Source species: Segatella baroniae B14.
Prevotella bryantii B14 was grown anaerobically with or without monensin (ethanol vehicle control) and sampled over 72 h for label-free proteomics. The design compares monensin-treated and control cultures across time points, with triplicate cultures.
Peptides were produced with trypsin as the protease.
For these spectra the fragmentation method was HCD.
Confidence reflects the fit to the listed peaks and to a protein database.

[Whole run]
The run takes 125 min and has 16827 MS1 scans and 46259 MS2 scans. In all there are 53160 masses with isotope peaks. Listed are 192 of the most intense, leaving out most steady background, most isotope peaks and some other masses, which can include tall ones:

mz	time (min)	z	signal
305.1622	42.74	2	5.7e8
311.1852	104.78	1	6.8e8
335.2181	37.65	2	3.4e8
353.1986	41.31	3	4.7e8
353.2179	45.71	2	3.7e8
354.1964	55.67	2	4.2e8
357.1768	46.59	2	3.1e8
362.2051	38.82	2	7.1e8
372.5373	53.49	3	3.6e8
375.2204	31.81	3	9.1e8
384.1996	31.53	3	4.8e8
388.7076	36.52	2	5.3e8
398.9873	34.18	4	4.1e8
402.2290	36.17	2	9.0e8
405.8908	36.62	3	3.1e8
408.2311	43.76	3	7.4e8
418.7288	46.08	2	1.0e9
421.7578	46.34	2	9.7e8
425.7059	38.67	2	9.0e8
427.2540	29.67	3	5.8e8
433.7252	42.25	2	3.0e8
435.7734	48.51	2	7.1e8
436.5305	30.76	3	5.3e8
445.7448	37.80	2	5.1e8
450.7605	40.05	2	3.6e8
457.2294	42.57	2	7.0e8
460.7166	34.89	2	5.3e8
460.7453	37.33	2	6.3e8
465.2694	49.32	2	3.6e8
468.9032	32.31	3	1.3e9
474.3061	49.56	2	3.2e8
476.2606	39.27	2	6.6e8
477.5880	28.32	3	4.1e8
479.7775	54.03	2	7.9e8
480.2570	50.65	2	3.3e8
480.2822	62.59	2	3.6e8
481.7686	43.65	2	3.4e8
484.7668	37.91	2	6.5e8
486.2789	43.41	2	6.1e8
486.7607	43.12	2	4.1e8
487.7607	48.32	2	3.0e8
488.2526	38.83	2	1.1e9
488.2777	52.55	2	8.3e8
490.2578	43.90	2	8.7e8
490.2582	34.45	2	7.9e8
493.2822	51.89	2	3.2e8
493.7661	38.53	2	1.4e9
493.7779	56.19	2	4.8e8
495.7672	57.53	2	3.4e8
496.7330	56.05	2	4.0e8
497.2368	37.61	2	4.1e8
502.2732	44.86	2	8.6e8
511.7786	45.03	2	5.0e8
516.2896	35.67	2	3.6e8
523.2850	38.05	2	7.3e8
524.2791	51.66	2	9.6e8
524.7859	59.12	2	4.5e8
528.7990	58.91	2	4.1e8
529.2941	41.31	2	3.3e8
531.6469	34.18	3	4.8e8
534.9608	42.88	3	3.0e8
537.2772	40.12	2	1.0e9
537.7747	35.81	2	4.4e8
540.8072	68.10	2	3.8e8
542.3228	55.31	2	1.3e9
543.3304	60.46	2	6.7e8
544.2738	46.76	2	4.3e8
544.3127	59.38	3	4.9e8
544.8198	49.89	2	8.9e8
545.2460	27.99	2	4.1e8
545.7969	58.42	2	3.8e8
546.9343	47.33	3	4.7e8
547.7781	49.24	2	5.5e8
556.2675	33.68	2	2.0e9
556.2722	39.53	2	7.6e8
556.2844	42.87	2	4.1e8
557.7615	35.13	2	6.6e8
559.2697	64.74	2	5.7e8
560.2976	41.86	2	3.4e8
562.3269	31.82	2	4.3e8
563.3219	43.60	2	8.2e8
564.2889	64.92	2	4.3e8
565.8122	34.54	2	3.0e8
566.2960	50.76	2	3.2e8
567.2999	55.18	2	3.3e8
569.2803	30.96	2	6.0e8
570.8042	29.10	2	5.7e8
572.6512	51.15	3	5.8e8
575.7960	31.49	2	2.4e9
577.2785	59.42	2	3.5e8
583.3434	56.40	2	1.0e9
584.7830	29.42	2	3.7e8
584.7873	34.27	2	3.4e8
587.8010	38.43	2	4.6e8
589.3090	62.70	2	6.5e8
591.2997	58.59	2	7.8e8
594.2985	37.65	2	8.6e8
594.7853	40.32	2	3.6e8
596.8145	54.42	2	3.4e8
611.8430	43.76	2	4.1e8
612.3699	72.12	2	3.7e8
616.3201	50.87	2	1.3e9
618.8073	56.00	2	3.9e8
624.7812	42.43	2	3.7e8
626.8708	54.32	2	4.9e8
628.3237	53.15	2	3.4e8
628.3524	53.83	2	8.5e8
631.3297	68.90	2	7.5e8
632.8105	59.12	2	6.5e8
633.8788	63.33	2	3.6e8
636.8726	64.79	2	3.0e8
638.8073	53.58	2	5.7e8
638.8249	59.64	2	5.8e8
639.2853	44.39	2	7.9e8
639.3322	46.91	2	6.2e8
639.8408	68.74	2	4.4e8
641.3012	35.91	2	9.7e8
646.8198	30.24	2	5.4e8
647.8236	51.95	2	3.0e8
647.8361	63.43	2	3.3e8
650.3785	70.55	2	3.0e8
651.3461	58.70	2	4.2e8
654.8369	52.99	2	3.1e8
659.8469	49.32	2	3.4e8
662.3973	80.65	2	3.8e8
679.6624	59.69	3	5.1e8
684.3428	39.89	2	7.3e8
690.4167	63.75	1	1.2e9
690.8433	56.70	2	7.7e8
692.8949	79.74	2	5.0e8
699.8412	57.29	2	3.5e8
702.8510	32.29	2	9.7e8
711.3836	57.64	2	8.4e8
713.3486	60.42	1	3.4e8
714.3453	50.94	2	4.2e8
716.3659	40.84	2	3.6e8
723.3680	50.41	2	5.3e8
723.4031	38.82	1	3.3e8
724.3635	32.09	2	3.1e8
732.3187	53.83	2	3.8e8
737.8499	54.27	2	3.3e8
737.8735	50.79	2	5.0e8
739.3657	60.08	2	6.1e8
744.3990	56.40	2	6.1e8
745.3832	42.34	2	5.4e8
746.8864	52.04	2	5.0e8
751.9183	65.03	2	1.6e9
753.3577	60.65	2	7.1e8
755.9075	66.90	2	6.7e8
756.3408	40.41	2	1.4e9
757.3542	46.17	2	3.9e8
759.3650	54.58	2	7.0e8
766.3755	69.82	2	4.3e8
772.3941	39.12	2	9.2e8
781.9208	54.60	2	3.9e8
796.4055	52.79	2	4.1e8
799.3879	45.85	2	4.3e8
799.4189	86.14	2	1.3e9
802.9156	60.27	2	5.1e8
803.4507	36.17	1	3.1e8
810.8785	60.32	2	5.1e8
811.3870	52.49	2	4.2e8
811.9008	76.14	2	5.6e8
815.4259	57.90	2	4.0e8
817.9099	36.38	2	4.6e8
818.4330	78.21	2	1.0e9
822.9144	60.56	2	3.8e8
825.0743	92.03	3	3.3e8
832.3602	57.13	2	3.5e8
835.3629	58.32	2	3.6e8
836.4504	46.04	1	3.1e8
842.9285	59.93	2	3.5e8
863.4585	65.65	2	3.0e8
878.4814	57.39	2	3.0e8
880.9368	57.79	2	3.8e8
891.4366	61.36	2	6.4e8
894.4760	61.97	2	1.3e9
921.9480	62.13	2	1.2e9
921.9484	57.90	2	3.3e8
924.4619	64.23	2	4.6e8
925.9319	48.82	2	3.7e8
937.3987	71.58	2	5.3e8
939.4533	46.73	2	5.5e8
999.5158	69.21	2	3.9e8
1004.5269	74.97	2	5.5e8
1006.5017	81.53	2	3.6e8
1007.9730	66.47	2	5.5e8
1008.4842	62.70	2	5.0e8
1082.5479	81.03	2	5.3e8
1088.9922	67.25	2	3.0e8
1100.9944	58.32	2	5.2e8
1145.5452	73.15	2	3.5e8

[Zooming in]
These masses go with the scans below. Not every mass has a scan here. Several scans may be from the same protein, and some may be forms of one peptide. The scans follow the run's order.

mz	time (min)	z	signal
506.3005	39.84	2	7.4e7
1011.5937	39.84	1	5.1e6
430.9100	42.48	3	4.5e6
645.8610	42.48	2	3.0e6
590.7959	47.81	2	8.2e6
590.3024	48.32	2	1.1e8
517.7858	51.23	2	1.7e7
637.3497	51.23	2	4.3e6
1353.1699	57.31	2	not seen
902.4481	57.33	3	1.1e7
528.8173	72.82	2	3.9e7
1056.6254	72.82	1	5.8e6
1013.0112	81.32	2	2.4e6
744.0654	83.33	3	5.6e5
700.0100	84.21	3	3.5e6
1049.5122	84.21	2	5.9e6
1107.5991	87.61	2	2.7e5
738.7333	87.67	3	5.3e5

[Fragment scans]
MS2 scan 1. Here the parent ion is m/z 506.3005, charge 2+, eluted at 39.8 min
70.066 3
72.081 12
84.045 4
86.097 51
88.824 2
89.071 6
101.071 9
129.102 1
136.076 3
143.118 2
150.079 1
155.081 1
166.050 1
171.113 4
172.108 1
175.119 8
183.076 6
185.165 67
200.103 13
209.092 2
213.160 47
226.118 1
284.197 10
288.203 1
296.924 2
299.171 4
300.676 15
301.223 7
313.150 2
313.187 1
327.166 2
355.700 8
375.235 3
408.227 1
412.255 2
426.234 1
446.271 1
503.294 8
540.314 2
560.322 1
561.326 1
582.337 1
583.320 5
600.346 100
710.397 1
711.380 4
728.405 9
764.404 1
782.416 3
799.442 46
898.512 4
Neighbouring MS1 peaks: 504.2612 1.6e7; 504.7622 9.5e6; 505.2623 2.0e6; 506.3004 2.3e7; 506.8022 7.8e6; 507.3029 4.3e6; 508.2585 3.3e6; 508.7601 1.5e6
Peak labels: 175.119 = y1 +R, 288.203 = y2 +L, 375.235 = y3 +S, 446.271 = y4 +A, 503.294 = y5 +G, 600.346 = y6 +P, 300.676 = y6++, 728.405 = y7 +Q, 799.442 = y8 +A, 898.512 = y9 +V, 213.160 = b2 +IV, 284.197 = b3 +A, 412.255 = b4 +Q, 582.337 = y6-H2O, 583.320 = y6-NH3, 710.397 = y7-H2O, 711.380 = y7-NH3, 355.700 = y7-H2O++, 782.416 = y8-NH3, 185.165 = a2, 143.118 = internal-VA-CO, 155.081 = internal-PG, 171.113 = internal-VA, 172.108 = internal-AQ-CO, 200.103 = internal-AQ, 226.118 = internal-QP, 299.171 = internal-VAQ, 313.150 = internal-PGAS, 426.234 = internal-PGASL, 70.066 = imm(P), 72.081 = imm(V), 84.045 = imm(Q-NH3), 86.097 = imm(L/I), 101.071 = imm(Q)
Assignment: IVAQPGASLR [0.99]
Source protein: Alpha-2-macroglobulin family N-region (PBR_0909, D8DVA9, Segatella baroniae)

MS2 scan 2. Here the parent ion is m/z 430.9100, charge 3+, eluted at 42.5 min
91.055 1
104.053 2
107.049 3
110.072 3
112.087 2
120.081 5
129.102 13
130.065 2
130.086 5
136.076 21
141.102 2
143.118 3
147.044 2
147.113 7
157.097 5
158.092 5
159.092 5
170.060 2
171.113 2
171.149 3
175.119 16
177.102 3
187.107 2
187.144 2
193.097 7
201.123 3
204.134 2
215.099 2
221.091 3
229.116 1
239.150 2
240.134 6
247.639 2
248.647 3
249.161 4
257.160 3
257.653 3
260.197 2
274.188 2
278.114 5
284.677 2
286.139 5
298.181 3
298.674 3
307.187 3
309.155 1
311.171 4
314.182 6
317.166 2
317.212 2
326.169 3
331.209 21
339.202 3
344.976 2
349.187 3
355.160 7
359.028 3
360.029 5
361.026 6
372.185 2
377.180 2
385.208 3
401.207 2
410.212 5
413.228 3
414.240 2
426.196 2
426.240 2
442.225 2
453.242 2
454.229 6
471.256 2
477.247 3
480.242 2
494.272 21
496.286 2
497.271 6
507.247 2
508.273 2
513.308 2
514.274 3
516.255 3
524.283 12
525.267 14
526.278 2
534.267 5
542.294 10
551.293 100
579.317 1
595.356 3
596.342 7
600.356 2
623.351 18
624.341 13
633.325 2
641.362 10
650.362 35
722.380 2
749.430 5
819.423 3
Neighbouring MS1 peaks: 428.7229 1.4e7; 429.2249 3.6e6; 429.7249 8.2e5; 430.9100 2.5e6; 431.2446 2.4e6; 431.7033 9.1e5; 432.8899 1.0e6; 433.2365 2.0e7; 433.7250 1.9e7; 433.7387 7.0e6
Peak labels: 175.119 = y1 +R, 274.188 = y2 +V, 331.209 = y3 +G, 494.272 = y4 +Y, 247.639 = y4++, 551.293 = y5 +G, 650.362 = y6 +V, 749.430 = y7 +V, 257.160 = b2 +QK, 372.185 = b3 +D, 471.256 = b4 +V, 542.294 = b5 +A, 641.362 = b6 +V, 158.092 = y1-NH3, 314.182 = y3-NH3, 477.247 = y4-NH3, 534.267 = y5-NH3, 239.150 = b2-H2O, 240.134 = b2-NH3, 120.081 = b2-H2O++, 355.160 = b3-NH3, 453.242 = b4-H2O, 454.229 = b4-NH3, 524.283 = b5-H2O, 525.267 = b5-NH3, 623.351 = b6-H2O, 624.341 = b6-NH3, 129.102 = internal-VG-CO, 143.118 = internal-VA-CO, 157.097 = internal-VG, 171.113 = internal-VA, 193.097 = internal-GY-CO, 221.091 = internal-GY, 278.114 = internal-GYG, 286.139 = internal-DVA, 377.180 = internal-VGYG, 385.208 = internal-DVAV, 112.087 = imm(R-NH3), 136.076 = imm(Y)
Assignment: QKDVAVVGYGVR [0.99]
Source protein: Alpha-2-macroglobulin family N-region (PBR_0909, D8DVA9, Segatella baroniae)

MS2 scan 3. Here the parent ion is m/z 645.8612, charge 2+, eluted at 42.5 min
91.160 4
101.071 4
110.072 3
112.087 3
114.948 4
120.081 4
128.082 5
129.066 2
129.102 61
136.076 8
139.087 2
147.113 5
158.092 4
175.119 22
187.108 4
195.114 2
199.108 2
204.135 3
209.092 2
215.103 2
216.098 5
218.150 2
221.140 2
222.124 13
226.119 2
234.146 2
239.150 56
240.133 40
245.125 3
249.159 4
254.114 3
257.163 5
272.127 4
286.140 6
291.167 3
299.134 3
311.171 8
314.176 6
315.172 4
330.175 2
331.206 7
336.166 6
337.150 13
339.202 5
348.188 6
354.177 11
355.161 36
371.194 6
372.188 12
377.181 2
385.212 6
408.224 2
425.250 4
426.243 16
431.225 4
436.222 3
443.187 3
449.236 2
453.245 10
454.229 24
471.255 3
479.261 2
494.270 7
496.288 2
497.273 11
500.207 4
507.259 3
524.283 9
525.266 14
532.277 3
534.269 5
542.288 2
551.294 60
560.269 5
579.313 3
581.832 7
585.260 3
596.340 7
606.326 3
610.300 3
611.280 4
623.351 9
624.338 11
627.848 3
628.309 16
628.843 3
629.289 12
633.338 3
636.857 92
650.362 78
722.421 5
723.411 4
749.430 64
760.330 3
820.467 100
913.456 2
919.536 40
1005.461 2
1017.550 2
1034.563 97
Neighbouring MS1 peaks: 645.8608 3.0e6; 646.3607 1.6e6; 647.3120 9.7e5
The same neutral mass as scan 2, at another charge and at about the same time. The peaks in common include that scan's b4, b5, y1, y3, y4, y5, y6 and y7.
Peak labels: 175.119 = y1 +R, 331.206 = y3 +GV, 494.270 = y4 +Y, 551.294 = y5 +G, 650.362 = y6 +V, 749.430 = y7 +V, 820.467 = y8 +A, 919.536 = y9 +V, 1034.563 = y10 +D, 581.832 = y11++ +K, 257.163 = b2 +QK, 372.188 = b3 +D, 471.255 = b4 +V, 542.288 = b5 +A, 158.092 = y1-NH3, 534.269 = y5-NH3, 633.338 = y6-NH3, 239.150 = b2-H2O, 240.133 = b2-NH3, 354.177 = b3-H2O, 355.161 = b3-NH3, 453.245 = b4-H2O, 454.229 = b4-NH3, 524.283 = b5-H2O, 525.266 = b5-NH3, 623.351 = b6-H2O, 624.338 = b6-NH3, 722.421 = b7-H2O, 101.071 = a1, 636.857 = precursor-H2O++, 187.108 = internal-DV-CO, 215.103 = internal-DV, 286.140 = internal-DVA, 377.181 = internal-VGYG, 112.087 = imm(R-NH3), 136.076 = imm(Y)
Assignment: QKDVAVVGYGVR [0.99]
Source protein: Alpha-2-macroglobulin family N-region (PBR_0909, D8DVA9, Segatella baroniae)

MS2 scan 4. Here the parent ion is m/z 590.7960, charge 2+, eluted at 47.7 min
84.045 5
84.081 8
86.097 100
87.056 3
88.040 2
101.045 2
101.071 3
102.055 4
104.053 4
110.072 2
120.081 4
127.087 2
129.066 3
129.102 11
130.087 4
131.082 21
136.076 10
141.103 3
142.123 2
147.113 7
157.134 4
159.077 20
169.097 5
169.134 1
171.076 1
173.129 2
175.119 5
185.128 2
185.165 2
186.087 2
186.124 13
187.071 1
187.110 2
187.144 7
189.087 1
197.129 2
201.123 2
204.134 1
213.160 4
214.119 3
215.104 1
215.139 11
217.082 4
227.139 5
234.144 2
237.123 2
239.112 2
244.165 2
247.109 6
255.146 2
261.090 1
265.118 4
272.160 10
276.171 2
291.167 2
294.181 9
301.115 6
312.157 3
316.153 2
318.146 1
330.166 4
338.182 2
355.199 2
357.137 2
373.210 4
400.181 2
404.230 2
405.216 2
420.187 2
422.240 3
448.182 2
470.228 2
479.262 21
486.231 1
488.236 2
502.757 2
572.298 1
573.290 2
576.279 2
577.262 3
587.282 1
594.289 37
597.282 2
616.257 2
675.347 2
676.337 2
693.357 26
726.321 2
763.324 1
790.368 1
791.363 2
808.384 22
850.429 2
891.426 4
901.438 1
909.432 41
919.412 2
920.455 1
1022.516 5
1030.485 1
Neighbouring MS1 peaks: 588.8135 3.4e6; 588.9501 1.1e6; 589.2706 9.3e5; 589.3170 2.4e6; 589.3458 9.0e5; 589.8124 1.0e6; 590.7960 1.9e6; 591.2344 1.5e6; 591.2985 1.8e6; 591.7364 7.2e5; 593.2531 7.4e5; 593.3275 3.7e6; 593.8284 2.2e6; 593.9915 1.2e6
Peak labels: 147.113 = y1 +K, 294.181 = y2 +F, 422.240 = y3 +Q, 479.262 = y4 +G, 594.289 = y5 +N[Deamidated], 693.357 = y6 +V, 808.384 = y7 +D, 909.432 = y8 +T, 1022.516 = y9 +I, 159.077 = b2 +SA, 272.160 = b3 +I, 373.210 = b4 +T, 488.236 = b5 +D, 129.102 = y1-H2O, 130.087 = y1-NH3, 276.171 = y2-H2O, 404.230 = y3-H2O, 405.216 = y3-NH3, 577.262 = y5-NH3, 676.337 = y6-NH3, 790.368 = y7-H2O, 791.363 = y7-NH3, 891.426 = y8-H2O, 502.757 = y9-H2O++, 355.199 = b4-H2O, 470.228 = b5-H2O, 131.082 = a2, 244.165 = a3, 157.134 = internal-AI-CO, 185.128 = internal-AI, 186.087 = internal-GQ, 187.110 = internal-DV-CO, 187.144 = internal-IT-CO, 189.087 = internal-TD-CO, 197.129 = internal-IT-H2O, 215.104 = internal-DV, 215.139 = internal-IT, 217.082 = internal-TD, 301.115 = internal-N[Deamidated]GQ, 312.157 = internal-ITD-H2O, 316.153 = internal-TDV, 330.166 = internal-ITD, 400.181 = internal-VN[Deamidated]GQ, 448.182 = internal-N[Deamidated]GQF, 84.045 = imm(Q-NH3), 84.081 = imm(K-NH3), 86.097 = imm(L/I), 88.040 = imm(D), 101.071 = imm(Q), 120.081 = imm(F)
Assignment: SAITDVN[Deamidated]GQFK [0.99]
Source protein: Alpha-2-macroglobulin family N-region (PBR_0909, D8DVA9, Segatella baroniae)

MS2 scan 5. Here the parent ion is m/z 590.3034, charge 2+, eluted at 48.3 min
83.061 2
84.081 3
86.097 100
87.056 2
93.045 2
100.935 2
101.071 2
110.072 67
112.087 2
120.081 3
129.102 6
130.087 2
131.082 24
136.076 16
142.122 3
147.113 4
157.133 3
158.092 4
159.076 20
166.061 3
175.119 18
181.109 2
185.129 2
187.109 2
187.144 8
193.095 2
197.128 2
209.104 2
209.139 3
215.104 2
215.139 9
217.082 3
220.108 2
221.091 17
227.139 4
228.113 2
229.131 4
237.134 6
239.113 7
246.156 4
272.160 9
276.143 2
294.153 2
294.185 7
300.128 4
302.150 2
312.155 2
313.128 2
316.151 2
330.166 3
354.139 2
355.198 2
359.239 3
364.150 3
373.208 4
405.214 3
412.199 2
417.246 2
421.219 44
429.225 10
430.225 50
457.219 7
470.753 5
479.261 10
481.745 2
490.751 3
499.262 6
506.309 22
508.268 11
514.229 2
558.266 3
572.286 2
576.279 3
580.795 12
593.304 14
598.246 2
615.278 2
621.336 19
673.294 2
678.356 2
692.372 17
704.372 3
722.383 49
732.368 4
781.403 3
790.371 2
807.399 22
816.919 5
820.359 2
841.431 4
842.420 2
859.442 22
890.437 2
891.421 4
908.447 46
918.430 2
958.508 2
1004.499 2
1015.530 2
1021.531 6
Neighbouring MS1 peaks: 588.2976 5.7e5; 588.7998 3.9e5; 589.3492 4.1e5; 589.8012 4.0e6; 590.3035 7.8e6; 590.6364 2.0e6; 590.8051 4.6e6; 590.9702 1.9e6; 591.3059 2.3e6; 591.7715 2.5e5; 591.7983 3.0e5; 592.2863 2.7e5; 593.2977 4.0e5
Compared with scan 4, this peptide measures about 0.99 Da lighter. Recurring here: that scan's b2, b3, b4, y1, y2 and y4. Moved by the same mass: scan 4's y5 to 593.304, y6 to 692.372, y7 to 807.399, y8 to 908.447, y9 to 1021.531.
Peak labels: 147.113 = y1 +K, 294.185 = y2 +F, 479.261 = y4 +GQ, 593.304 = y5 +N, 692.372 = y6 +V, 807.399 = y7 +D, 908.447 = y8 +T, 1021.531 = y9 +I, 159.076 = b2 +SA, 272.160 = b3 +I, 373.208 = b4 +T, 129.102 = y1-H2O, 130.087 = y1-NH3, 405.214 = y3-NH3, 576.279 = y5-NH3, 790.371 = y7-NH3, 890.437 = y8-H2O, 891.421 = y8-NH3, 1004.499 = y9-NH3, 355.198 = b4-H2O, 131.082 = a2, 300.128 = internal-NGQ, 312.155 = internal-ITD-H2O, 316.151 = internal-TDV, 330.166 = internal-ITD, 84.081 = imm(K-NH3), 86.097 = imm(L/I), 87.056 = imm(N), 101.071 = imm(Q), 120.081 = imm(F)
Assignment: SAITDVNGQFK [0.99]
Source protein: Alpha-2-macroglobulin family N-region (PBR_0909, D8DVA9, Segatella baroniae)
Probable second peptide in the scan: YGVHTDFIAR/2 at m/z 589.80, with 175.119 = y1, 221.091 = b2, 246.156 = y2, 359.239 = y3, 457.219 = b4, 506.309 = y4, 558.266 = b5, 621.336 = y5, 673.294 = b6, 722.383 = y6, 820.359 = b7, 859.442 = y7, 958.508 = y8, 1015.530 = y9

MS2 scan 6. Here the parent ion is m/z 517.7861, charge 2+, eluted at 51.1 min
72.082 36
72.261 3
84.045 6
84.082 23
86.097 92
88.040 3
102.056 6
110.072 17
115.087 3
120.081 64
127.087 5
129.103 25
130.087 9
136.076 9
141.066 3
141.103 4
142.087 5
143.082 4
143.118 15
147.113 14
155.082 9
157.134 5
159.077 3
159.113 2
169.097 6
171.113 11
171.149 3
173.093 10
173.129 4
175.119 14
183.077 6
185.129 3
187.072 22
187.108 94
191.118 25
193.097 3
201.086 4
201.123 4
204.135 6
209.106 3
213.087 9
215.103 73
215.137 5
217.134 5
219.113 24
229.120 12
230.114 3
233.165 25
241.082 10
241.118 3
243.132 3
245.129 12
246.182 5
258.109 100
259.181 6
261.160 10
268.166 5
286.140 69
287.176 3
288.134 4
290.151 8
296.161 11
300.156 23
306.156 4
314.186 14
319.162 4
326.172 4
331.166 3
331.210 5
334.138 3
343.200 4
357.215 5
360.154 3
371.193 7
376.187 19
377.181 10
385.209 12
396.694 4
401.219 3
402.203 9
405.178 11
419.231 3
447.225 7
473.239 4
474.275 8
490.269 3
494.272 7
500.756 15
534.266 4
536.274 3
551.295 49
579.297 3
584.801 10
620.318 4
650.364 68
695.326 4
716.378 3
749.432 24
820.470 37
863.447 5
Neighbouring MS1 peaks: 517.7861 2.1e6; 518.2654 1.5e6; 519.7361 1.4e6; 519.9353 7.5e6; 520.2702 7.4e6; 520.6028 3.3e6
Against scan 3, the neutral mass is about 256.15 Da lighter. The peaks in common include that scan's y1, y3, y4, y5, y6, y7 and y8. Shifted by that mass: scan 3's b4 to 215.103 (b2 here), b5 to 286.140 (b3 here).
Peak labels: 175.119 = y1 +R, 331.210 = y3 +GV, 494.272 = y4 +Y, 551.295 = y5 +G, 650.364 = y6 +V, 749.432 = y7 +V, 820.470 = y8 +A, 215.103 = b2 +DV, 286.140 = b3 +A, 385.209 = b4 +V, 314.186 = y3-NH3, 534.266 = y5-NH3, 88.040 = a1, 187.108 = a2, 357.215 = a4, 377.181 = internal-VGYG, 419.231 = internal-VVGY, 72.082 = imm(V), 136.076 = imm(Y)
Assignment: DVAVVGYGVR [0.99]
Source protein: Alpha-2-macroglobulin family N-region (PBR_0909, D8DVA9, Segatella baroniae)

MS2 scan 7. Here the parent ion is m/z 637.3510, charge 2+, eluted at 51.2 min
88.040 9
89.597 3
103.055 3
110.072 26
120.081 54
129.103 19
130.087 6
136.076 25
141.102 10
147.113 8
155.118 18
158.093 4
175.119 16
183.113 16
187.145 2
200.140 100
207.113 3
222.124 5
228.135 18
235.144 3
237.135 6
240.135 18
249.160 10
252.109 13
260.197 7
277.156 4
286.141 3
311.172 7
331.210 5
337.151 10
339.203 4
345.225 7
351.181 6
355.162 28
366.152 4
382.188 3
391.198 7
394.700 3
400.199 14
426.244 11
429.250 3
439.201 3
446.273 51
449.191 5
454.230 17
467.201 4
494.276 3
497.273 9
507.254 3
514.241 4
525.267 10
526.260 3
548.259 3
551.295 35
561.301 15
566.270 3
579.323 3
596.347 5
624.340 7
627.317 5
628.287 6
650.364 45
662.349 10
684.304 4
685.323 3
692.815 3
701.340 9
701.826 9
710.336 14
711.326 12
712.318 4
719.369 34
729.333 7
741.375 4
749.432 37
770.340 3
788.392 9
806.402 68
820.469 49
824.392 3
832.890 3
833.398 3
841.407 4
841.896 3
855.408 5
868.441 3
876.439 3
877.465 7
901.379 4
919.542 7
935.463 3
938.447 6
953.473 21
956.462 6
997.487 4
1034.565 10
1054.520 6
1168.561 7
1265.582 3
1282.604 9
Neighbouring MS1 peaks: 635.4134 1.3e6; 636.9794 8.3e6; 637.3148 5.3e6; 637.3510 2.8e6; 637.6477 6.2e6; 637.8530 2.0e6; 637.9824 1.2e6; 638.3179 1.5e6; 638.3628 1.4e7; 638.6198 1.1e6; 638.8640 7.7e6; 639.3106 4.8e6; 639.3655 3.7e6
Against scan 3, this peptide measures about 17.02 Da lighter. Shared peaks include that scan's y3, y4, y5, y6, y7, y8, y9 and y10. Shifted by that mass: that scan's b2 to 240.135, b3 to 355.162, b4 to 454.230, b5 to 525.267.
Peak labels: 175.119 = y1 +R, 331.210 = y3 +GV, 494.276 = y4 +Y, 551.295 = y5 +G, 650.364 = y6 +V, 749.432 = y7 +V, 820.469 = y8 +A, 919.542 = y9 +V, 1034.565 = y10 +D, 240.135 = b2 +[Gln->pyro-Glu]-QK, 355.162 = b3 +D, 454.230 = b4 +V, 525.267 = b5 +A, 624.340 = b6 +V, 158.093 = y1-NH3, 222.124 = b2-H2O, 337.151 = b3-H2O, 507.254 = b5-H2O, 497.273 = a5, 286.141 = internal-DVA, 88.040 = imm(D), 136.076 = imm(Y)
Assignment: [Gln->pyro-Glu]-QKDVAVVGYGVR [0.99]
Source protein: Alpha-2-macroglobulin family N-region (PBR_0909, D8DVA9, Segatella baroniae)

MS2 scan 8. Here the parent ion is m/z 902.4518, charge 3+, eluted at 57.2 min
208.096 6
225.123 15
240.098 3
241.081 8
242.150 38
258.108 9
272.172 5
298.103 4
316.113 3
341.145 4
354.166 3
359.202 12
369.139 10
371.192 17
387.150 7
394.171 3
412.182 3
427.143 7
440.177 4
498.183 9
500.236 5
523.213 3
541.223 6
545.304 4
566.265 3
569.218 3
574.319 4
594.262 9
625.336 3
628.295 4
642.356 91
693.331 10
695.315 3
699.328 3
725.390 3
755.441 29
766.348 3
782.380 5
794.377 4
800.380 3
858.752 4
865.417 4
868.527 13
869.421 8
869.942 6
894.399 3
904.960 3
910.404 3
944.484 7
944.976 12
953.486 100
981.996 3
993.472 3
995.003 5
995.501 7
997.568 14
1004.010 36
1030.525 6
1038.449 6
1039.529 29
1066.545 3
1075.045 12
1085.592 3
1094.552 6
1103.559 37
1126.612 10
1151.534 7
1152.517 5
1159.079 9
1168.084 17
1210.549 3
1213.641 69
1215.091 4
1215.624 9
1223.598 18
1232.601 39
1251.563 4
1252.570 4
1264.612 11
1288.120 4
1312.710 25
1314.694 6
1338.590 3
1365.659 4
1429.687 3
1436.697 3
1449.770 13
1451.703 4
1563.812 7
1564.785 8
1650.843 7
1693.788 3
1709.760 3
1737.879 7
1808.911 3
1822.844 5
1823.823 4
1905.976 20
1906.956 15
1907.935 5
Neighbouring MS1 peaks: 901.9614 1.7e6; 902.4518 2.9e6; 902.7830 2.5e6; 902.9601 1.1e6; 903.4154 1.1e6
Peak labels: 272.172 = y2 +PR, 359.202 = y3 +S, 545.304 = y5 +SV, 642.356 = y6 +P, 755.441 = y7 +L, 868.527 = y8 +I, 997.568 = y9 +E, 1126.612 = y10 +E, 1213.641 = y11 +S, 1312.710 = y12 +V, 1449.770 = y13 +H, 725.390 = y13++, 1563.812 = y14 +N, 1650.843 = y15 +S, 1737.879 = y16 +S, 1808.911 = y17 +A, 904.960 = y17++, 1905.976 = y18 +P, 953.486 = y18++, 1004.010 = y19++ +T, 1039.529 = y20++ +A, 1075.045 = y21++ +A, 1103.559 = y22++ +G, 1168.084 = y23++ +E, 1232.601 = y24++ +E, 242.150 = b2 +LQ, 371.192 = b3 +E, 500.236 = b4 +E, 628.295 = b6 +GA, 699.328 = b7 +A, 800.380 = b8 +T, 625.336 = y6-NH3, 944.484 = y18-H2O++, 944.976 = y18-NH3++, 995.003 = y19-H2O++, 995.501 = y19-NH3++, 1030.525 = y20-H2O++, 1094.552 = y22-H2O++, 1159.079 = y23-H2O++, 1223.598 = y24-H2O++, 1288.120 = y25-NH3++, 225.123 = b2-NH3, 354.166 = b3-NH3, 910.404 = b18-H2O++, 240.098 = internal-QE-H2O, 258.108 = internal-QE, 298.103 = internal-EEG-H2O, 316.113 = internal-EEG, 369.139 = internal-QEE-H2O, 387.150 = internal-QEE, 594.262 = internal-PASSNH
Assignment: LQEEGAATPASSNHVSEEILPSVSPR [0.99]
Source protein: Alpha-2-macroglobulin family N-region (PBR_0909, D8DVA9, Segatella baroniae)

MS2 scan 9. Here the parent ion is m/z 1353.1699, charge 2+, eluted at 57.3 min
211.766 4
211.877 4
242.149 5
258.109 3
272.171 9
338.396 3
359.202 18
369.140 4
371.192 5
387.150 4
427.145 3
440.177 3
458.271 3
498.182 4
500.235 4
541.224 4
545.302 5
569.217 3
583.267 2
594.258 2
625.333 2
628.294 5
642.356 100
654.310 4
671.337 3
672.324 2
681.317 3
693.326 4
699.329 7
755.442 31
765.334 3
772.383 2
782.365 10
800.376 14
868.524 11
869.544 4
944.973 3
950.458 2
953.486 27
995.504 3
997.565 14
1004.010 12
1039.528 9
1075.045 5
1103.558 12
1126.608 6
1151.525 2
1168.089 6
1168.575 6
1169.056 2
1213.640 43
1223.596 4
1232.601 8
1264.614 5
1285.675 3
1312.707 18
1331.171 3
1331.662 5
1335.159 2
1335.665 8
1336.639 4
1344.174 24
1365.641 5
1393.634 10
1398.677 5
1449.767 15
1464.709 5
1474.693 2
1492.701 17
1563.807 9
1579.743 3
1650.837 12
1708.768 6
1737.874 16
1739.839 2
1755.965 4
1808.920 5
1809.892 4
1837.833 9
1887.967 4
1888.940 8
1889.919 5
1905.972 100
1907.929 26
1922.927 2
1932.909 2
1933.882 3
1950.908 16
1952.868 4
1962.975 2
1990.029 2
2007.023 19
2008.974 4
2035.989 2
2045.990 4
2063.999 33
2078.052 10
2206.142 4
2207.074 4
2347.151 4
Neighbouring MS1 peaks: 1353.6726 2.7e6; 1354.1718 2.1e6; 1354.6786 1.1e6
Same neutral mass as scan 8, in a different charge state and at about the same time. Recurring here: scan 8's y18, y18++, y19++, y20++, y21++, y22++, y23++ and y24++.
Peak labels: 272.171 = y2 +PR, 359.202 = y3 +S, 458.271 = y4 +V, 545.302 = y5 +S, 642.356 = y6 +P, 755.442 = y7 +L, 868.524 = y8 +I, 997.565 = y9 +E, 1126.608 = y10 +E, 1213.640 = y11 +S, 1312.707 = y12 +V, 1449.767 = y13 +H, 1563.807 = y14 +N, 1650.837 = y15 +S, 1737.874 = y16 +S, 1808.920 = y17 +A, 1905.972 = y18 +P, 953.486 = y18++, 2007.023 = y19 +T, 1004.010 = y19++, 2078.052 = y20 +A, 1039.528 = y20++, 1075.045 = y21++ +A, 1103.558 = y22++ +G, 1168.089 = y23++ +E, 1232.601 = y24++ +E, 242.149 = b2 +LQ, 371.192 = b3 +E, 500.235 = b4 +E, 628.294 = b6 +GA, 699.329 = b7 +A, 800.376 = b8 +T, 1393.634 = b14, 1492.701 = b15 +V, 1579.743 = b16 +S, 1708.768 = b17 +E, 1837.833 = b18 +E, 1950.908 = b19 +I, 2063.999 = b20 +L, 2347.151 = b23 +PSV, 625.333 = y6-NH3, 1887.967 = y18-H2O, 1888.940 = y18-NH3, 944.973 = y18-NH3++, 995.504 = y19-NH3++, 1223.596 = y24-H2O++, 681.317 = b7-H2O, 782.365 = b8-H2O, 950.458 = b10-H2O, 1474.693 = b15-H2O, 1932.909 = b19-H2O, 1933.882 = b19-NH3, 2045.990 = b20-H2O, 671.337 = a7, 772.383 = a8, 1365.641 = a14, 1464.709 = a15, 2035.989 = a20, 1344.174 = precursor-H2O++, 258.109 = internal-QE, 369.140 = internal-QEE-H2O, 387.150 = internal-QEE, 594.258 = internal-PASSNH
Assignment: LQEEGAATPASSNHVSEEILPSVSPR [0.99]
Source protein: Alpha-2-macroglobulin family N-region (PBR_0909, D8DVA9, Segatella baroniae)

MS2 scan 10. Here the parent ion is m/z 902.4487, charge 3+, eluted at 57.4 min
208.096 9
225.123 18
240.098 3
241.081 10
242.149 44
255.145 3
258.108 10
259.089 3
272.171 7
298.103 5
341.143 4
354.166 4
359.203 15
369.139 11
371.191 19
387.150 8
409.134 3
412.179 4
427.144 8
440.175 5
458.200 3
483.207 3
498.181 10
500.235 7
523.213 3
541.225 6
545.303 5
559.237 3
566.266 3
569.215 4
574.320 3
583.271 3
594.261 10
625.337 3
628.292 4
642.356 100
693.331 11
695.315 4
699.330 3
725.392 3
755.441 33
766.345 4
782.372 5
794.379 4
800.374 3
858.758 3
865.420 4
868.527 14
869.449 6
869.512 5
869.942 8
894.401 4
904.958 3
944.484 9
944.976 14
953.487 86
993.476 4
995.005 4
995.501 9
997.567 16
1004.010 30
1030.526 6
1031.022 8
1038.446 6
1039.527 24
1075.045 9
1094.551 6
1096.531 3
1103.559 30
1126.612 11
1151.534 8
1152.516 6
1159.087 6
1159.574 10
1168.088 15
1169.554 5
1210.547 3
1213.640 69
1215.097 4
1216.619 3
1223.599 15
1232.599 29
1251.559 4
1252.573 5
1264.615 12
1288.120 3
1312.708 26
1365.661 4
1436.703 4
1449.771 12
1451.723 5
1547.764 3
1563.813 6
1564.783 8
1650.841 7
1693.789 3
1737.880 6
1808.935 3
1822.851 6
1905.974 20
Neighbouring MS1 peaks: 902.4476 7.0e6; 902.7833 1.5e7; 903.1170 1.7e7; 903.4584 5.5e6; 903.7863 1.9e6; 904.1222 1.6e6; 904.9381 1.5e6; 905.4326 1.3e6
The same neutral mass as scan 9, in a different charge state and at about the same time. Shared peaks include scan 9's y18, y18++, y19++, y20++, y21++, y22++, y23++ and y24++.
Peak labels: 272.171 = y2 +PR, 359.203 = y3 +S, 545.303 = y5 +SV, 642.356 = y6 +P, 755.441 = y7 +L, 868.527 = y8 +I, 997.567 = y9 +E, 1126.612 = y10 +E, 1213.640 = y11 +S, 1312.708 = y12 +V, 1449.771 = y13 +H, 725.392 = y13++, 1563.813 = y14 +N, 1650.841 = y15 +S, 1737.880 = y16 +S, 869.449 = y16++, 904.958 = y17++ +A, 1905.974 = y18 +P, 953.487 = y18++, 1004.010 = y19++ +T, 1039.527 = y20++ +A, 1075.045 = y21++ +A, 1103.559 = y22++ +G, 1168.088 = y23++ +E, 1232.599 = y24++ +E, 242.149 = b2 +LQ, 371.191 = b3 +E, 500.235 = b4 +E, 628.292 = b6 +GA, 699.330 = b7 +A, 800.374 = b8 +T, 255.145 = y2-NH3, 944.484 = y18-H2O++, 944.976 = y18-NH3++, 995.005 = y19-H2O++, 995.501 = y19-NH3++, 1030.526 = y20-H2O++, 1031.022 = y20-NH3++, 1094.551 = y22-H2O++, 1159.574 = y23-NH3++, 1223.599 = y24-H2O++, 1288.120 = y25-NH3++, 225.123 = b2-NH3, 354.166 = b3-NH3, 483.207 = b4-NH3, 782.372 = b8-H2O, 240.098 = internal-QE-H2O, 258.108 = internal-QE, 369.139 = internal-QEE-H2O, 387.150 = internal-QEE, 594.261 = internal-PASSNH
Assignment: LQEEGAATPASSNHVSEEILPSVSPR [0.99]
Source protein: Alpha-2-macroglobulin family N-region (PBR_0909, D8DVA9, Segatella baroniae)

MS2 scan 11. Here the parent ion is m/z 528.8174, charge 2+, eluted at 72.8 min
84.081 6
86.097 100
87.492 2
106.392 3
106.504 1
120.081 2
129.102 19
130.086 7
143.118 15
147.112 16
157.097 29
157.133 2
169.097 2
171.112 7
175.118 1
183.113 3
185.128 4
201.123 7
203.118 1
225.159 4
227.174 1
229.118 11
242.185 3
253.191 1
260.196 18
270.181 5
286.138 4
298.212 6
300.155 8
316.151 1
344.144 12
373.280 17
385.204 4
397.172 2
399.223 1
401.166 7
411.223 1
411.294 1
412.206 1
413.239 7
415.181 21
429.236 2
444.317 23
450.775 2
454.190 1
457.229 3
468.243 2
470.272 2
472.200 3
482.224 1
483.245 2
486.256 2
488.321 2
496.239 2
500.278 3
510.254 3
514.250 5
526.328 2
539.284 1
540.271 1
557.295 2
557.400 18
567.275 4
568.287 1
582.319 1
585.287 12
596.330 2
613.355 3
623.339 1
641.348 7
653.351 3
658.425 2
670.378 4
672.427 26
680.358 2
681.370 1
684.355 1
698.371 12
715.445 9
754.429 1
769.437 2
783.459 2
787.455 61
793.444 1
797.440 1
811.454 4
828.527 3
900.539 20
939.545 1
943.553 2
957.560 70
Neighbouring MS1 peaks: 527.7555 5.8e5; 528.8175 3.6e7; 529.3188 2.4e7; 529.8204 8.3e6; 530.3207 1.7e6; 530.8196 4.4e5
Peak labels: 147.112 = y1 +K, 260.196 = y2 +L, 373.280 = y3 +L, 444.317 = y4 +A, 557.400 = y5 +I, 672.427 = y6 +D, 787.455 = y7 +D, 900.539 = y8 +L, 450.775 = y8++, 957.560 = y9 +G, 157.097 = b2 +VG, 270.181 = b3 +L, 385.204 = b4 +D, 684.355 = b7 +DIA, 797.440 = b8 +L, 130.086 = y1-NH3, 769.437 = y7-H2O, 939.545 = y9-H2O, 482.224 = b5-H2O, 129.102 = a2, 242.185 = a3, 143.118 = internal-GL-CO, 157.133 = internal-IA-CO, 171.112 = internal-GL, 185.128 = internal-IA, 227.174 = internal-LL, 286.138 = internal-GLD, 298.212 = internal-IAL, 300.155 = internal-DIA, 344.144 = internal-LDD, 401.166 = internal-GLDD, 411.294 = internal-IALL, 413.239 = internal-DIAL, 415.181 = internal-DDIA, 457.229 = internal-LDDI, 84.081 = imm(K-NH3), 86.097 = imm(L/I)
Assignment: VGLDDIALLK [0.99]
Source protein: Alpha-2-macroglobulin family N-region (PBR_0909, D8DVA9, Segatella baroniae)
Probable second peptide in the scan: IDIGGISLIR/2 at m/z 528.82, with 175.118 = y1, 229.118 = b2, 399.223 = b4, 488.321 = y4, 658.425 = y6, 715.445 = y7, 828.527 = y8, 943.553 = y9

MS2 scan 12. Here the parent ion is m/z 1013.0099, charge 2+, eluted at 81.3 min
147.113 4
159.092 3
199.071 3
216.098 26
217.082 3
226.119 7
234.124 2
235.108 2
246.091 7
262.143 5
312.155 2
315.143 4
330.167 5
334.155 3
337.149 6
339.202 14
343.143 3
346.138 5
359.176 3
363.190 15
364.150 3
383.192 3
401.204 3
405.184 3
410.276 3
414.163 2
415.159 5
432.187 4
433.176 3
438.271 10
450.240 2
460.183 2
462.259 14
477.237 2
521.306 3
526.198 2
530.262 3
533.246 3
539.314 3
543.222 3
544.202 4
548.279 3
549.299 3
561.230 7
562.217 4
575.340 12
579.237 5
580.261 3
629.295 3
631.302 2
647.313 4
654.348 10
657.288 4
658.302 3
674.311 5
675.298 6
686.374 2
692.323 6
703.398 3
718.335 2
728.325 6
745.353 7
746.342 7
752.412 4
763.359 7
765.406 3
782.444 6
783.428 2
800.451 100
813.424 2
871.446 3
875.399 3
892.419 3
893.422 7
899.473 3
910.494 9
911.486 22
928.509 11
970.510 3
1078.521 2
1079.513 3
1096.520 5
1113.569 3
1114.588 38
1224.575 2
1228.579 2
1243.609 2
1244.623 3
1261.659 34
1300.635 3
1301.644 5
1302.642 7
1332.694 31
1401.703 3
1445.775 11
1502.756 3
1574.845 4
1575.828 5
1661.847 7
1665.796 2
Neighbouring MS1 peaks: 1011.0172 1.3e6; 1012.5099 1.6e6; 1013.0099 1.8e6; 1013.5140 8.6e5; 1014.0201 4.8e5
Peak labels: 147.113 = y1 +K, 262.143 = y2 +D, 363.190 = y3 +T, 462.259 = y4 +V, 575.340 = y5 +L, 703.398 = y6 +Q, 800.451 = y7 +P, 928.509 = y8 +Q, 1114.588 = y9 +W, 1261.659 = y10 +F, 1332.694 = y11 +A, 1445.775 = y12 +L, 1574.845 = y13 +E, 216.098 = b2 +TN, 579.237 = b5 +FSE, 692.323 = b6 +L, 763.359 = b7 +A, 1096.520 = b9 +FW, 1224.575 = b10 +Q, 1661.847 = b14, 686.374 = y6-NH3, 782.444 = y7-H2O, 783.428 = y7-NH3, 910.494 = y8-H2O, 911.486 = y8-NH3, 1244.623 = y10-NH3, 199.071 = b2-NH3, 346.138 = b3-NH3, 432.187 = b4-H2O, 433.176 = b4-NH3, 561.230 = b5-H2O, 562.217 = b5-NH3, 674.311 = b6-H2O, 675.298 = b6-NH3, 745.353 = b7-H2O, 746.342 = b7-NH3, 892.419 = b8-H2O, 893.422 = b8-NH3, 1078.521 = b9-H2O, 217.082 = internal-SE, 226.119 = internal-QP, 235.108 = internal-FS, 312.155 = internal-SEL-H2O, 315.143 = internal-WQ, 330.167 = internal-SEL, 334.155 = internal-FW, 339.202 = internal-PQL, 364.150 = internal-FSE, 401.204 = internal-SELA, 438.271 = internal-PQLV, 477.237 = internal-FSEL, 654.348 = internal-PQLVTD, 159.092 = imm(W)
Assignment: TNFSELAFWQPQLVTDK via the M+1 peak [0.99]
Source protein: Alpha-2-macroglobulin family N-region (PBR_0909, D8DVA9, Segatella baroniae)

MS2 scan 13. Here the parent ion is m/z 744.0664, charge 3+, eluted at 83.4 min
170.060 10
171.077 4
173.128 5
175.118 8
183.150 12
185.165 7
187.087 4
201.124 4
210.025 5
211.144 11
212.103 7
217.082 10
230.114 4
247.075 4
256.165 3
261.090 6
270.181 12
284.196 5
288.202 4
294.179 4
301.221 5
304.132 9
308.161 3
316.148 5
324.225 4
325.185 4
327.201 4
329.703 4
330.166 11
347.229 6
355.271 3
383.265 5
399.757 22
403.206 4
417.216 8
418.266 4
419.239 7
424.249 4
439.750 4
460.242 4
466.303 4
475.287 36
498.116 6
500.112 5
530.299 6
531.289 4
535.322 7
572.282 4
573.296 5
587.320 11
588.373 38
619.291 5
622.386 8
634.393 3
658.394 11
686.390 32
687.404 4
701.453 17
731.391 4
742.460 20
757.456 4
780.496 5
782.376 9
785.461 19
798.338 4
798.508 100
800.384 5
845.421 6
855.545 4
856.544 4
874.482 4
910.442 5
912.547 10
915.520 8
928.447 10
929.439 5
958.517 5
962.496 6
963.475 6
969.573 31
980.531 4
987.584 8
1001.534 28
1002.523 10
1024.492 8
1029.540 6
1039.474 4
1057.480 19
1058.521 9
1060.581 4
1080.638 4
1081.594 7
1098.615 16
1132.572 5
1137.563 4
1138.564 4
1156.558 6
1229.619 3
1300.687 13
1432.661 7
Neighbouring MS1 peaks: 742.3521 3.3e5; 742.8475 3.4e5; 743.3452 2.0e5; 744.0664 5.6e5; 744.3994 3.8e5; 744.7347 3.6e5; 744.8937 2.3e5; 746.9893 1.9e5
Peak labels: 347.229 = y3 +TVK, 418.266 = y4 +A, 475.287 = y5 +G, 588.373 = y6 +I, 701.453 = y7 +L, 798.508 = y8 +P, 399.757 = y8++, 912.547 = y9 +N, 969.573 = y10 +G, 1098.615 = y11 +E, 270.181 = b3 +VGL, 383.265 = b4 +I, 530.299 = b5 +M[Oxidation], 587.320 = b6 +G, 686.390 = b7 +V, 785.461 = b8 +V, 1001.534 = b10 +TD, 1132.572 = b11 +M, 201.124 = y4-NH3++, 780.496 = y8-H2O, 1081.594 = y11-NH3, 466.303 = b5-CH4SO, 355.271 = a4, 658.394 = a7, 183.150 = internal-PL-CO, 211.144 = internal-PL, 212.103 = internal-NP, 217.082 = internal-TD, 230.114 = internal-GAT, 247.075 = internal-DM, 256.165 = internal-GVV, 261.090 = internal-ME, 284.196 = internal-GLI, 304.132 = internal-M[Oxidation]GV, 316.148 = internal-VTD, 324.225 = internal-PLI, 325.185 = internal-NPL, 417.216 = internal-IM[Oxidation]GV
Assignment: VGLIM[Oxidation]GVVTDMEGNPLIGATVK [0.99]
Source protein: Alpha-2-macroglobulin family N-region (PBR_0909, D8DVA9, Segatella baroniae)

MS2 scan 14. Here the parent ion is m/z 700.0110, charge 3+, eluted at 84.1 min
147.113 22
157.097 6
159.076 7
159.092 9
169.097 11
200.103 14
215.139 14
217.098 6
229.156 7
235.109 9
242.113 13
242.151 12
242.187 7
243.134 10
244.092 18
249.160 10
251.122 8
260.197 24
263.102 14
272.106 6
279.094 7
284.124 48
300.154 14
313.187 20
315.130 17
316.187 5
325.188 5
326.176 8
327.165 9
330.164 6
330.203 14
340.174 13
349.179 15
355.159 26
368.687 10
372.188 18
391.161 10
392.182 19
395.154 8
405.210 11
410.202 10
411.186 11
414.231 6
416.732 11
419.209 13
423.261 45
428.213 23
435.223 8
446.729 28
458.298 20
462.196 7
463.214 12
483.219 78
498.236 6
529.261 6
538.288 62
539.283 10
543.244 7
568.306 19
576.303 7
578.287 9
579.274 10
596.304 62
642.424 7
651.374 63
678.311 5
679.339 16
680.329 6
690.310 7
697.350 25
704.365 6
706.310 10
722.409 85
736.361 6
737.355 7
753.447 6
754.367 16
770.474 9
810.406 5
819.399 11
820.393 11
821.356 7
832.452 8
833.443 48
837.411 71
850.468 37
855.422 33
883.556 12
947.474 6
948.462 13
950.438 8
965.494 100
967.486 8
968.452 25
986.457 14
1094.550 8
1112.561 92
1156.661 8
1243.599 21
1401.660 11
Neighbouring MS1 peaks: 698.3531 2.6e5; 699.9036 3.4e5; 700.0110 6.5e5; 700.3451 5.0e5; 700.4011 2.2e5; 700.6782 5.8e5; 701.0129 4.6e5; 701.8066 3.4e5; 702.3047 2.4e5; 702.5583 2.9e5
Peak labels: 147.113 = y1 +K, 260.197 = y2 +L, 423.261 = y3 +Y, 538.288 = y4 +D, 651.374 = y5 +L, 722.409 = y6 +A, 850.468 = y7 +Q, 965.494 = y8 +D, 1112.561 = y9 +F, 1243.599 = y10 +M, 1401.660 = y12 +GT, 169.097 = b2 +PA, 284.124 = b3 +D, 355.159 = b4 +A, 483.219 = b5 +Q, 596.304 = b6 +L, 697.350 = b7 +T, 754.367 = b8 +G, 855.422 = b9 +T, 986.457 = b10 +M, 242.187 = y2-H2O, 832.452 = y7-H2O, 833.443 = y7-NH3, 416.732 = y7-H2O++, 947.474 = y8-H2O, 948.462 = y8-NH3, 1094.550 = y9-H2O, 578.287 = b6-H2O, 579.274 = b6-NH3, 679.339 = b7-H2O, 680.329 = b7-NH3, 736.361 = b8-H2O, 837.411 = b9-H2O, 968.452 = b10-H2O, 327.165 = a4, 568.306 = a6, 159.076 = internal-TG, 200.103 = internal-AQ, 215.139 = internal-LT, 235.109 = internal-FD-CO, 242.151 = internal-QL, 244.092 = internal-DQ, 263.102 = internal-FD, 300.154 = internal-ALD, 313.187 = internal-AQL, 315.130 = internal-DAQ, 391.161 = internal-FDQ, 392.182 = internal-LDY, 428.213 = internal-DAQL, 462.196 = internal-FDQA
Assignment: PADAQLTGTMFDQALDYLK [0.99]
Source protein: Alpha-2-macroglobulin family N-region (PBR_0909, D8DVA9, Segatella baroniae)

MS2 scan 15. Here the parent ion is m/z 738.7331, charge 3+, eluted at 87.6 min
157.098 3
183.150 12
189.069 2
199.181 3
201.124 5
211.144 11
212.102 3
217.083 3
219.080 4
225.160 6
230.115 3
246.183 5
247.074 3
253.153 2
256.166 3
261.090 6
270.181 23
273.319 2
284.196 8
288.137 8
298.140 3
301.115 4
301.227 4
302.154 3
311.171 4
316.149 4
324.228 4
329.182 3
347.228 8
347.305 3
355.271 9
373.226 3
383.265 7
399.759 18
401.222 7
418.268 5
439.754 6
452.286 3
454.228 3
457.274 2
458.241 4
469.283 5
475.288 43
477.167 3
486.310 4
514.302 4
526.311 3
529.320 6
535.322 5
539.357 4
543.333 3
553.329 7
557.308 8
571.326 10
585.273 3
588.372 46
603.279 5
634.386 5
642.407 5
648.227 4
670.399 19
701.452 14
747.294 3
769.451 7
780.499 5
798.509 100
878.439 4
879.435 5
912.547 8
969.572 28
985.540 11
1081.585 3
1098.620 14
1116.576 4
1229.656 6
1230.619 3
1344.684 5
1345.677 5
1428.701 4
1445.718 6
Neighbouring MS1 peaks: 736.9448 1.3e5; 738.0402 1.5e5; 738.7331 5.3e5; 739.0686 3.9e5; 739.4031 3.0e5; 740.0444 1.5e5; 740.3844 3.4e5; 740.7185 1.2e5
Compared with scan 13, this peptide measures about 16.00 Da lighter. Recurring here: that scan's y5, y6, y7, y8, y8++, y9, y10 and y11. Moved by the same mass: scan 13's b5 to 514.302, b6 to 571.326, b7 to 670.399, b8 to 769.451, b10 to 985.540.
Peak labels: 246.183 = y2 +VK, 347.228 = y3 +T, 418.268 = y4 +A, 475.288 = y5 +G, 588.372 = y6 +I, 701.452 = y7 +L, 798.509 = y8 +P, 399.759 = y8++, 912.547 = y9 +N, 969.572 = y10 +G, 1098.620 = y11 +E, 1229.656 = y12 +M, 1344.684 = y13 +D, 1445.718 = y14 +T, 157.098 = b2 +VG, 270.181 = b3 +L, 383.265 = b4 +I, 514.302 = b5 +M, 571.326 = b6 +G, 670.399 = b7 +V, 769.451 = b8 +V, 985.540 = b10 +TD, 1116.576 = b11 +M, 201.124 = y4-NH3++, 457.274 = y5-H2O, 780.499 = y8-H2O, 1081.585 = y11-NH3, 1428.701 = y14-NH3, 355.271 = a4, 486.310 = a5, 543.333 = a6, 183.150 = internal-PL-CO, 189.069 = internal-MG, 211.144 = internal-PL, 212.102 = internal-NP, 217.083 = internal-TD, 219.080 = internal-DM-CO, 230.115 = internal-GAT, 247.074 = internal-DM, 256.166 = internal-GVV, 261.090 = internal-ME, 284.196 = internal-GLI, 288.137 = internal-MGV, 298.140 = internal-VTD-H2O, 301.115 = internal-EGN, 302.154 = internal-IMG, 316.149 = internal-VTD, 324.228 = internal-PLI, 329.182 = internal-GATV, 401.222 = internal-IMGV, 452.286 = internal-PLIGA, 477.167 = internal-TDME, 1345.677 = y13 13C
Assignment: VGLIMGVVTDMEGNPLIGATVK [0.99]
Source protein: Alpha-2-macroglobulin family N-region (PBR_0909, D8DVA9, Segatella baroniae)

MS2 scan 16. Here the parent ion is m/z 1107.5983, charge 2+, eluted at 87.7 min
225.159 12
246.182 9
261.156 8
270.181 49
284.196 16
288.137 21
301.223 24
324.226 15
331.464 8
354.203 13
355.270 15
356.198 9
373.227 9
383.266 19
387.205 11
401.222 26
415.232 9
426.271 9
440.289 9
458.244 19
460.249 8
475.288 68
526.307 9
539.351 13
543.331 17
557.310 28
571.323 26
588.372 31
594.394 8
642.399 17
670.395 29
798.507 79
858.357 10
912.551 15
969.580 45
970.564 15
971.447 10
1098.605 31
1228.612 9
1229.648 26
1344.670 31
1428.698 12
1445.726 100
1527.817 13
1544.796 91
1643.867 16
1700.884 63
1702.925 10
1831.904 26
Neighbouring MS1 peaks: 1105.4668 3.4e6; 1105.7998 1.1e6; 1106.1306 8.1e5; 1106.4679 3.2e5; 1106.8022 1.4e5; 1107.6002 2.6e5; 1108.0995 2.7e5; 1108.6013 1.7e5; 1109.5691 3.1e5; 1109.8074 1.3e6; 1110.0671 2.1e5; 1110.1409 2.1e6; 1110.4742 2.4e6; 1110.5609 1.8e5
Same neutral mass as scan 15, in a different charge state and at about the same time. Shared peaks include scan 15's y6, y8, y9, y10, y11, y12, y13 and y14.
Peak labels: 246.182 = y2 +VK, 475.288 = y5 +GAT, 588.372 = y6 +I, 798.507 = y8 +PL, 912.551 = y9 +N, 969.580 = y10 +G, 1098.605 = y11 +E, 1229.648 = y12 +M, 1344.670 = y13 +D, 1445.726 = y14 +T, 1544.796 = y15 +V, 1643.867 = y16 +V, 1700.884 = y17 +G, 1831.904 = y18 +M, 270.181 = b3 +VGL, 383.266 = b4 +I, 571.323 = b6 +MG, 670.395 = b7 +V, 1428.698 = y14-NH3, 355.270 = a4, 543.331 = a6, 642.399 = a7, 284.196 = internal-GLI, 288.137 = internal-MGV, 324.226 = internal-PLI, 387.205 = internal-MGVV, 401.222 = internal-IMGV
Assignment: VGLIMGVVTDMEGNPLIGATVK [0.99]
Source protein: Alpha-2-macroglobulin family N-region (PBR_0909, D8DVA9, Segatella baroniae)

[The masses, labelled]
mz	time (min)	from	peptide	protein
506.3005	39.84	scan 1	IVAQPGASLR	Alpha-2-macroglobulin family N-region (D8DVA9)
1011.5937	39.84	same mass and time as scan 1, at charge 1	IVAQPGASLR	Alpha-2-macroglobulin family N-region (D8DVA9)
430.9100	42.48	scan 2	QKDVAVVGYGVR	Alpha-2-macroglobulin family N-region (D8DVA9)
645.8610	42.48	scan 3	QKDVAVVGYGVR	Alpha-2-macroglobulin family N-region (D8DVA9)
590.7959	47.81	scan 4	SAITDVN[Deamidated]GQFK	Alpha-2-macroglobulin family N-region (D8DVA9)
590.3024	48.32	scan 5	SAITDVNGQFK	Alpha-2-macroglobulin family N-region (D8DVA9)
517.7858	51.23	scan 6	DVAVVGYGVR	Alpha-2-macroglobulin family N-region (D8DVA9)
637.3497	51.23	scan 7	[Gln->pyro-Glu]-QKDVAVVGYGVR	Alpha-2-macroglobulin family N-region (D8DVA9)
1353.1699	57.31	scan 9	LQEEGAATPASSNHVSEEILPSVSPR	Alpha-2-macroglobulin family N-region (D8DVA9)
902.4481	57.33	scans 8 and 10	LQEEGAATPASSNHVSEEILPSVSPR	Alpha-2-macroglobulin family N-region (D8DVA9)
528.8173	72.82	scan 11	VGLDDIALLK	Alpha-2-macroglobulin family N-region (D8DVA9)
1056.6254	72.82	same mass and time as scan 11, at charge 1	VGLDDIALLK	Alpha-2-macroglobulin family N-region (D8DVA9)
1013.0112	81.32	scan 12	TNFSELAFWQPQLVTDK via the M+1 peak	Alpha-2-macroglobulin family N-region (D8DVA9)
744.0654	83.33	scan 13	VGLIM[Oxidation]GVVTDMEGNPLIGATVK	Alpha-2-macroglobulin family N-region (D8DVA9)
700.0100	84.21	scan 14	PADAQLTGTMFDQALDYLK	Alpha-2-macroglobulin family N-region (D8DVA9)
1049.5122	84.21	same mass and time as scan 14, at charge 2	PADAQLTGTMFDQALDYLK	Alpha-2-macroglobulin family N-region (D8DVA9)
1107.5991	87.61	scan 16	VGLIMGVVTDMEGNPLIGATVK	Alpha-2-macroglobulin family N-region (D8DVA9)
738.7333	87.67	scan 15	VGLIMGVVTDMEGNPLIGATVK	Alpha-2-macroglobulin family N-region (D8DVA9)

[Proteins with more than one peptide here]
- Scans 1, 2, 3, 4, 5, 6, 7, 8, 9, 10, 11, 12, 13, 14, 15 and 16: 9 peptides of Alpha-2-macroglobulin family N-region (PBR_0909, D8DVA9, Segatella baroniae). These scans cover residues 926-944, 1000-1009, 1021-1042, 1049-1059, 1080-1089, 1099-1110 and 1142-1184 of its 1899 residues.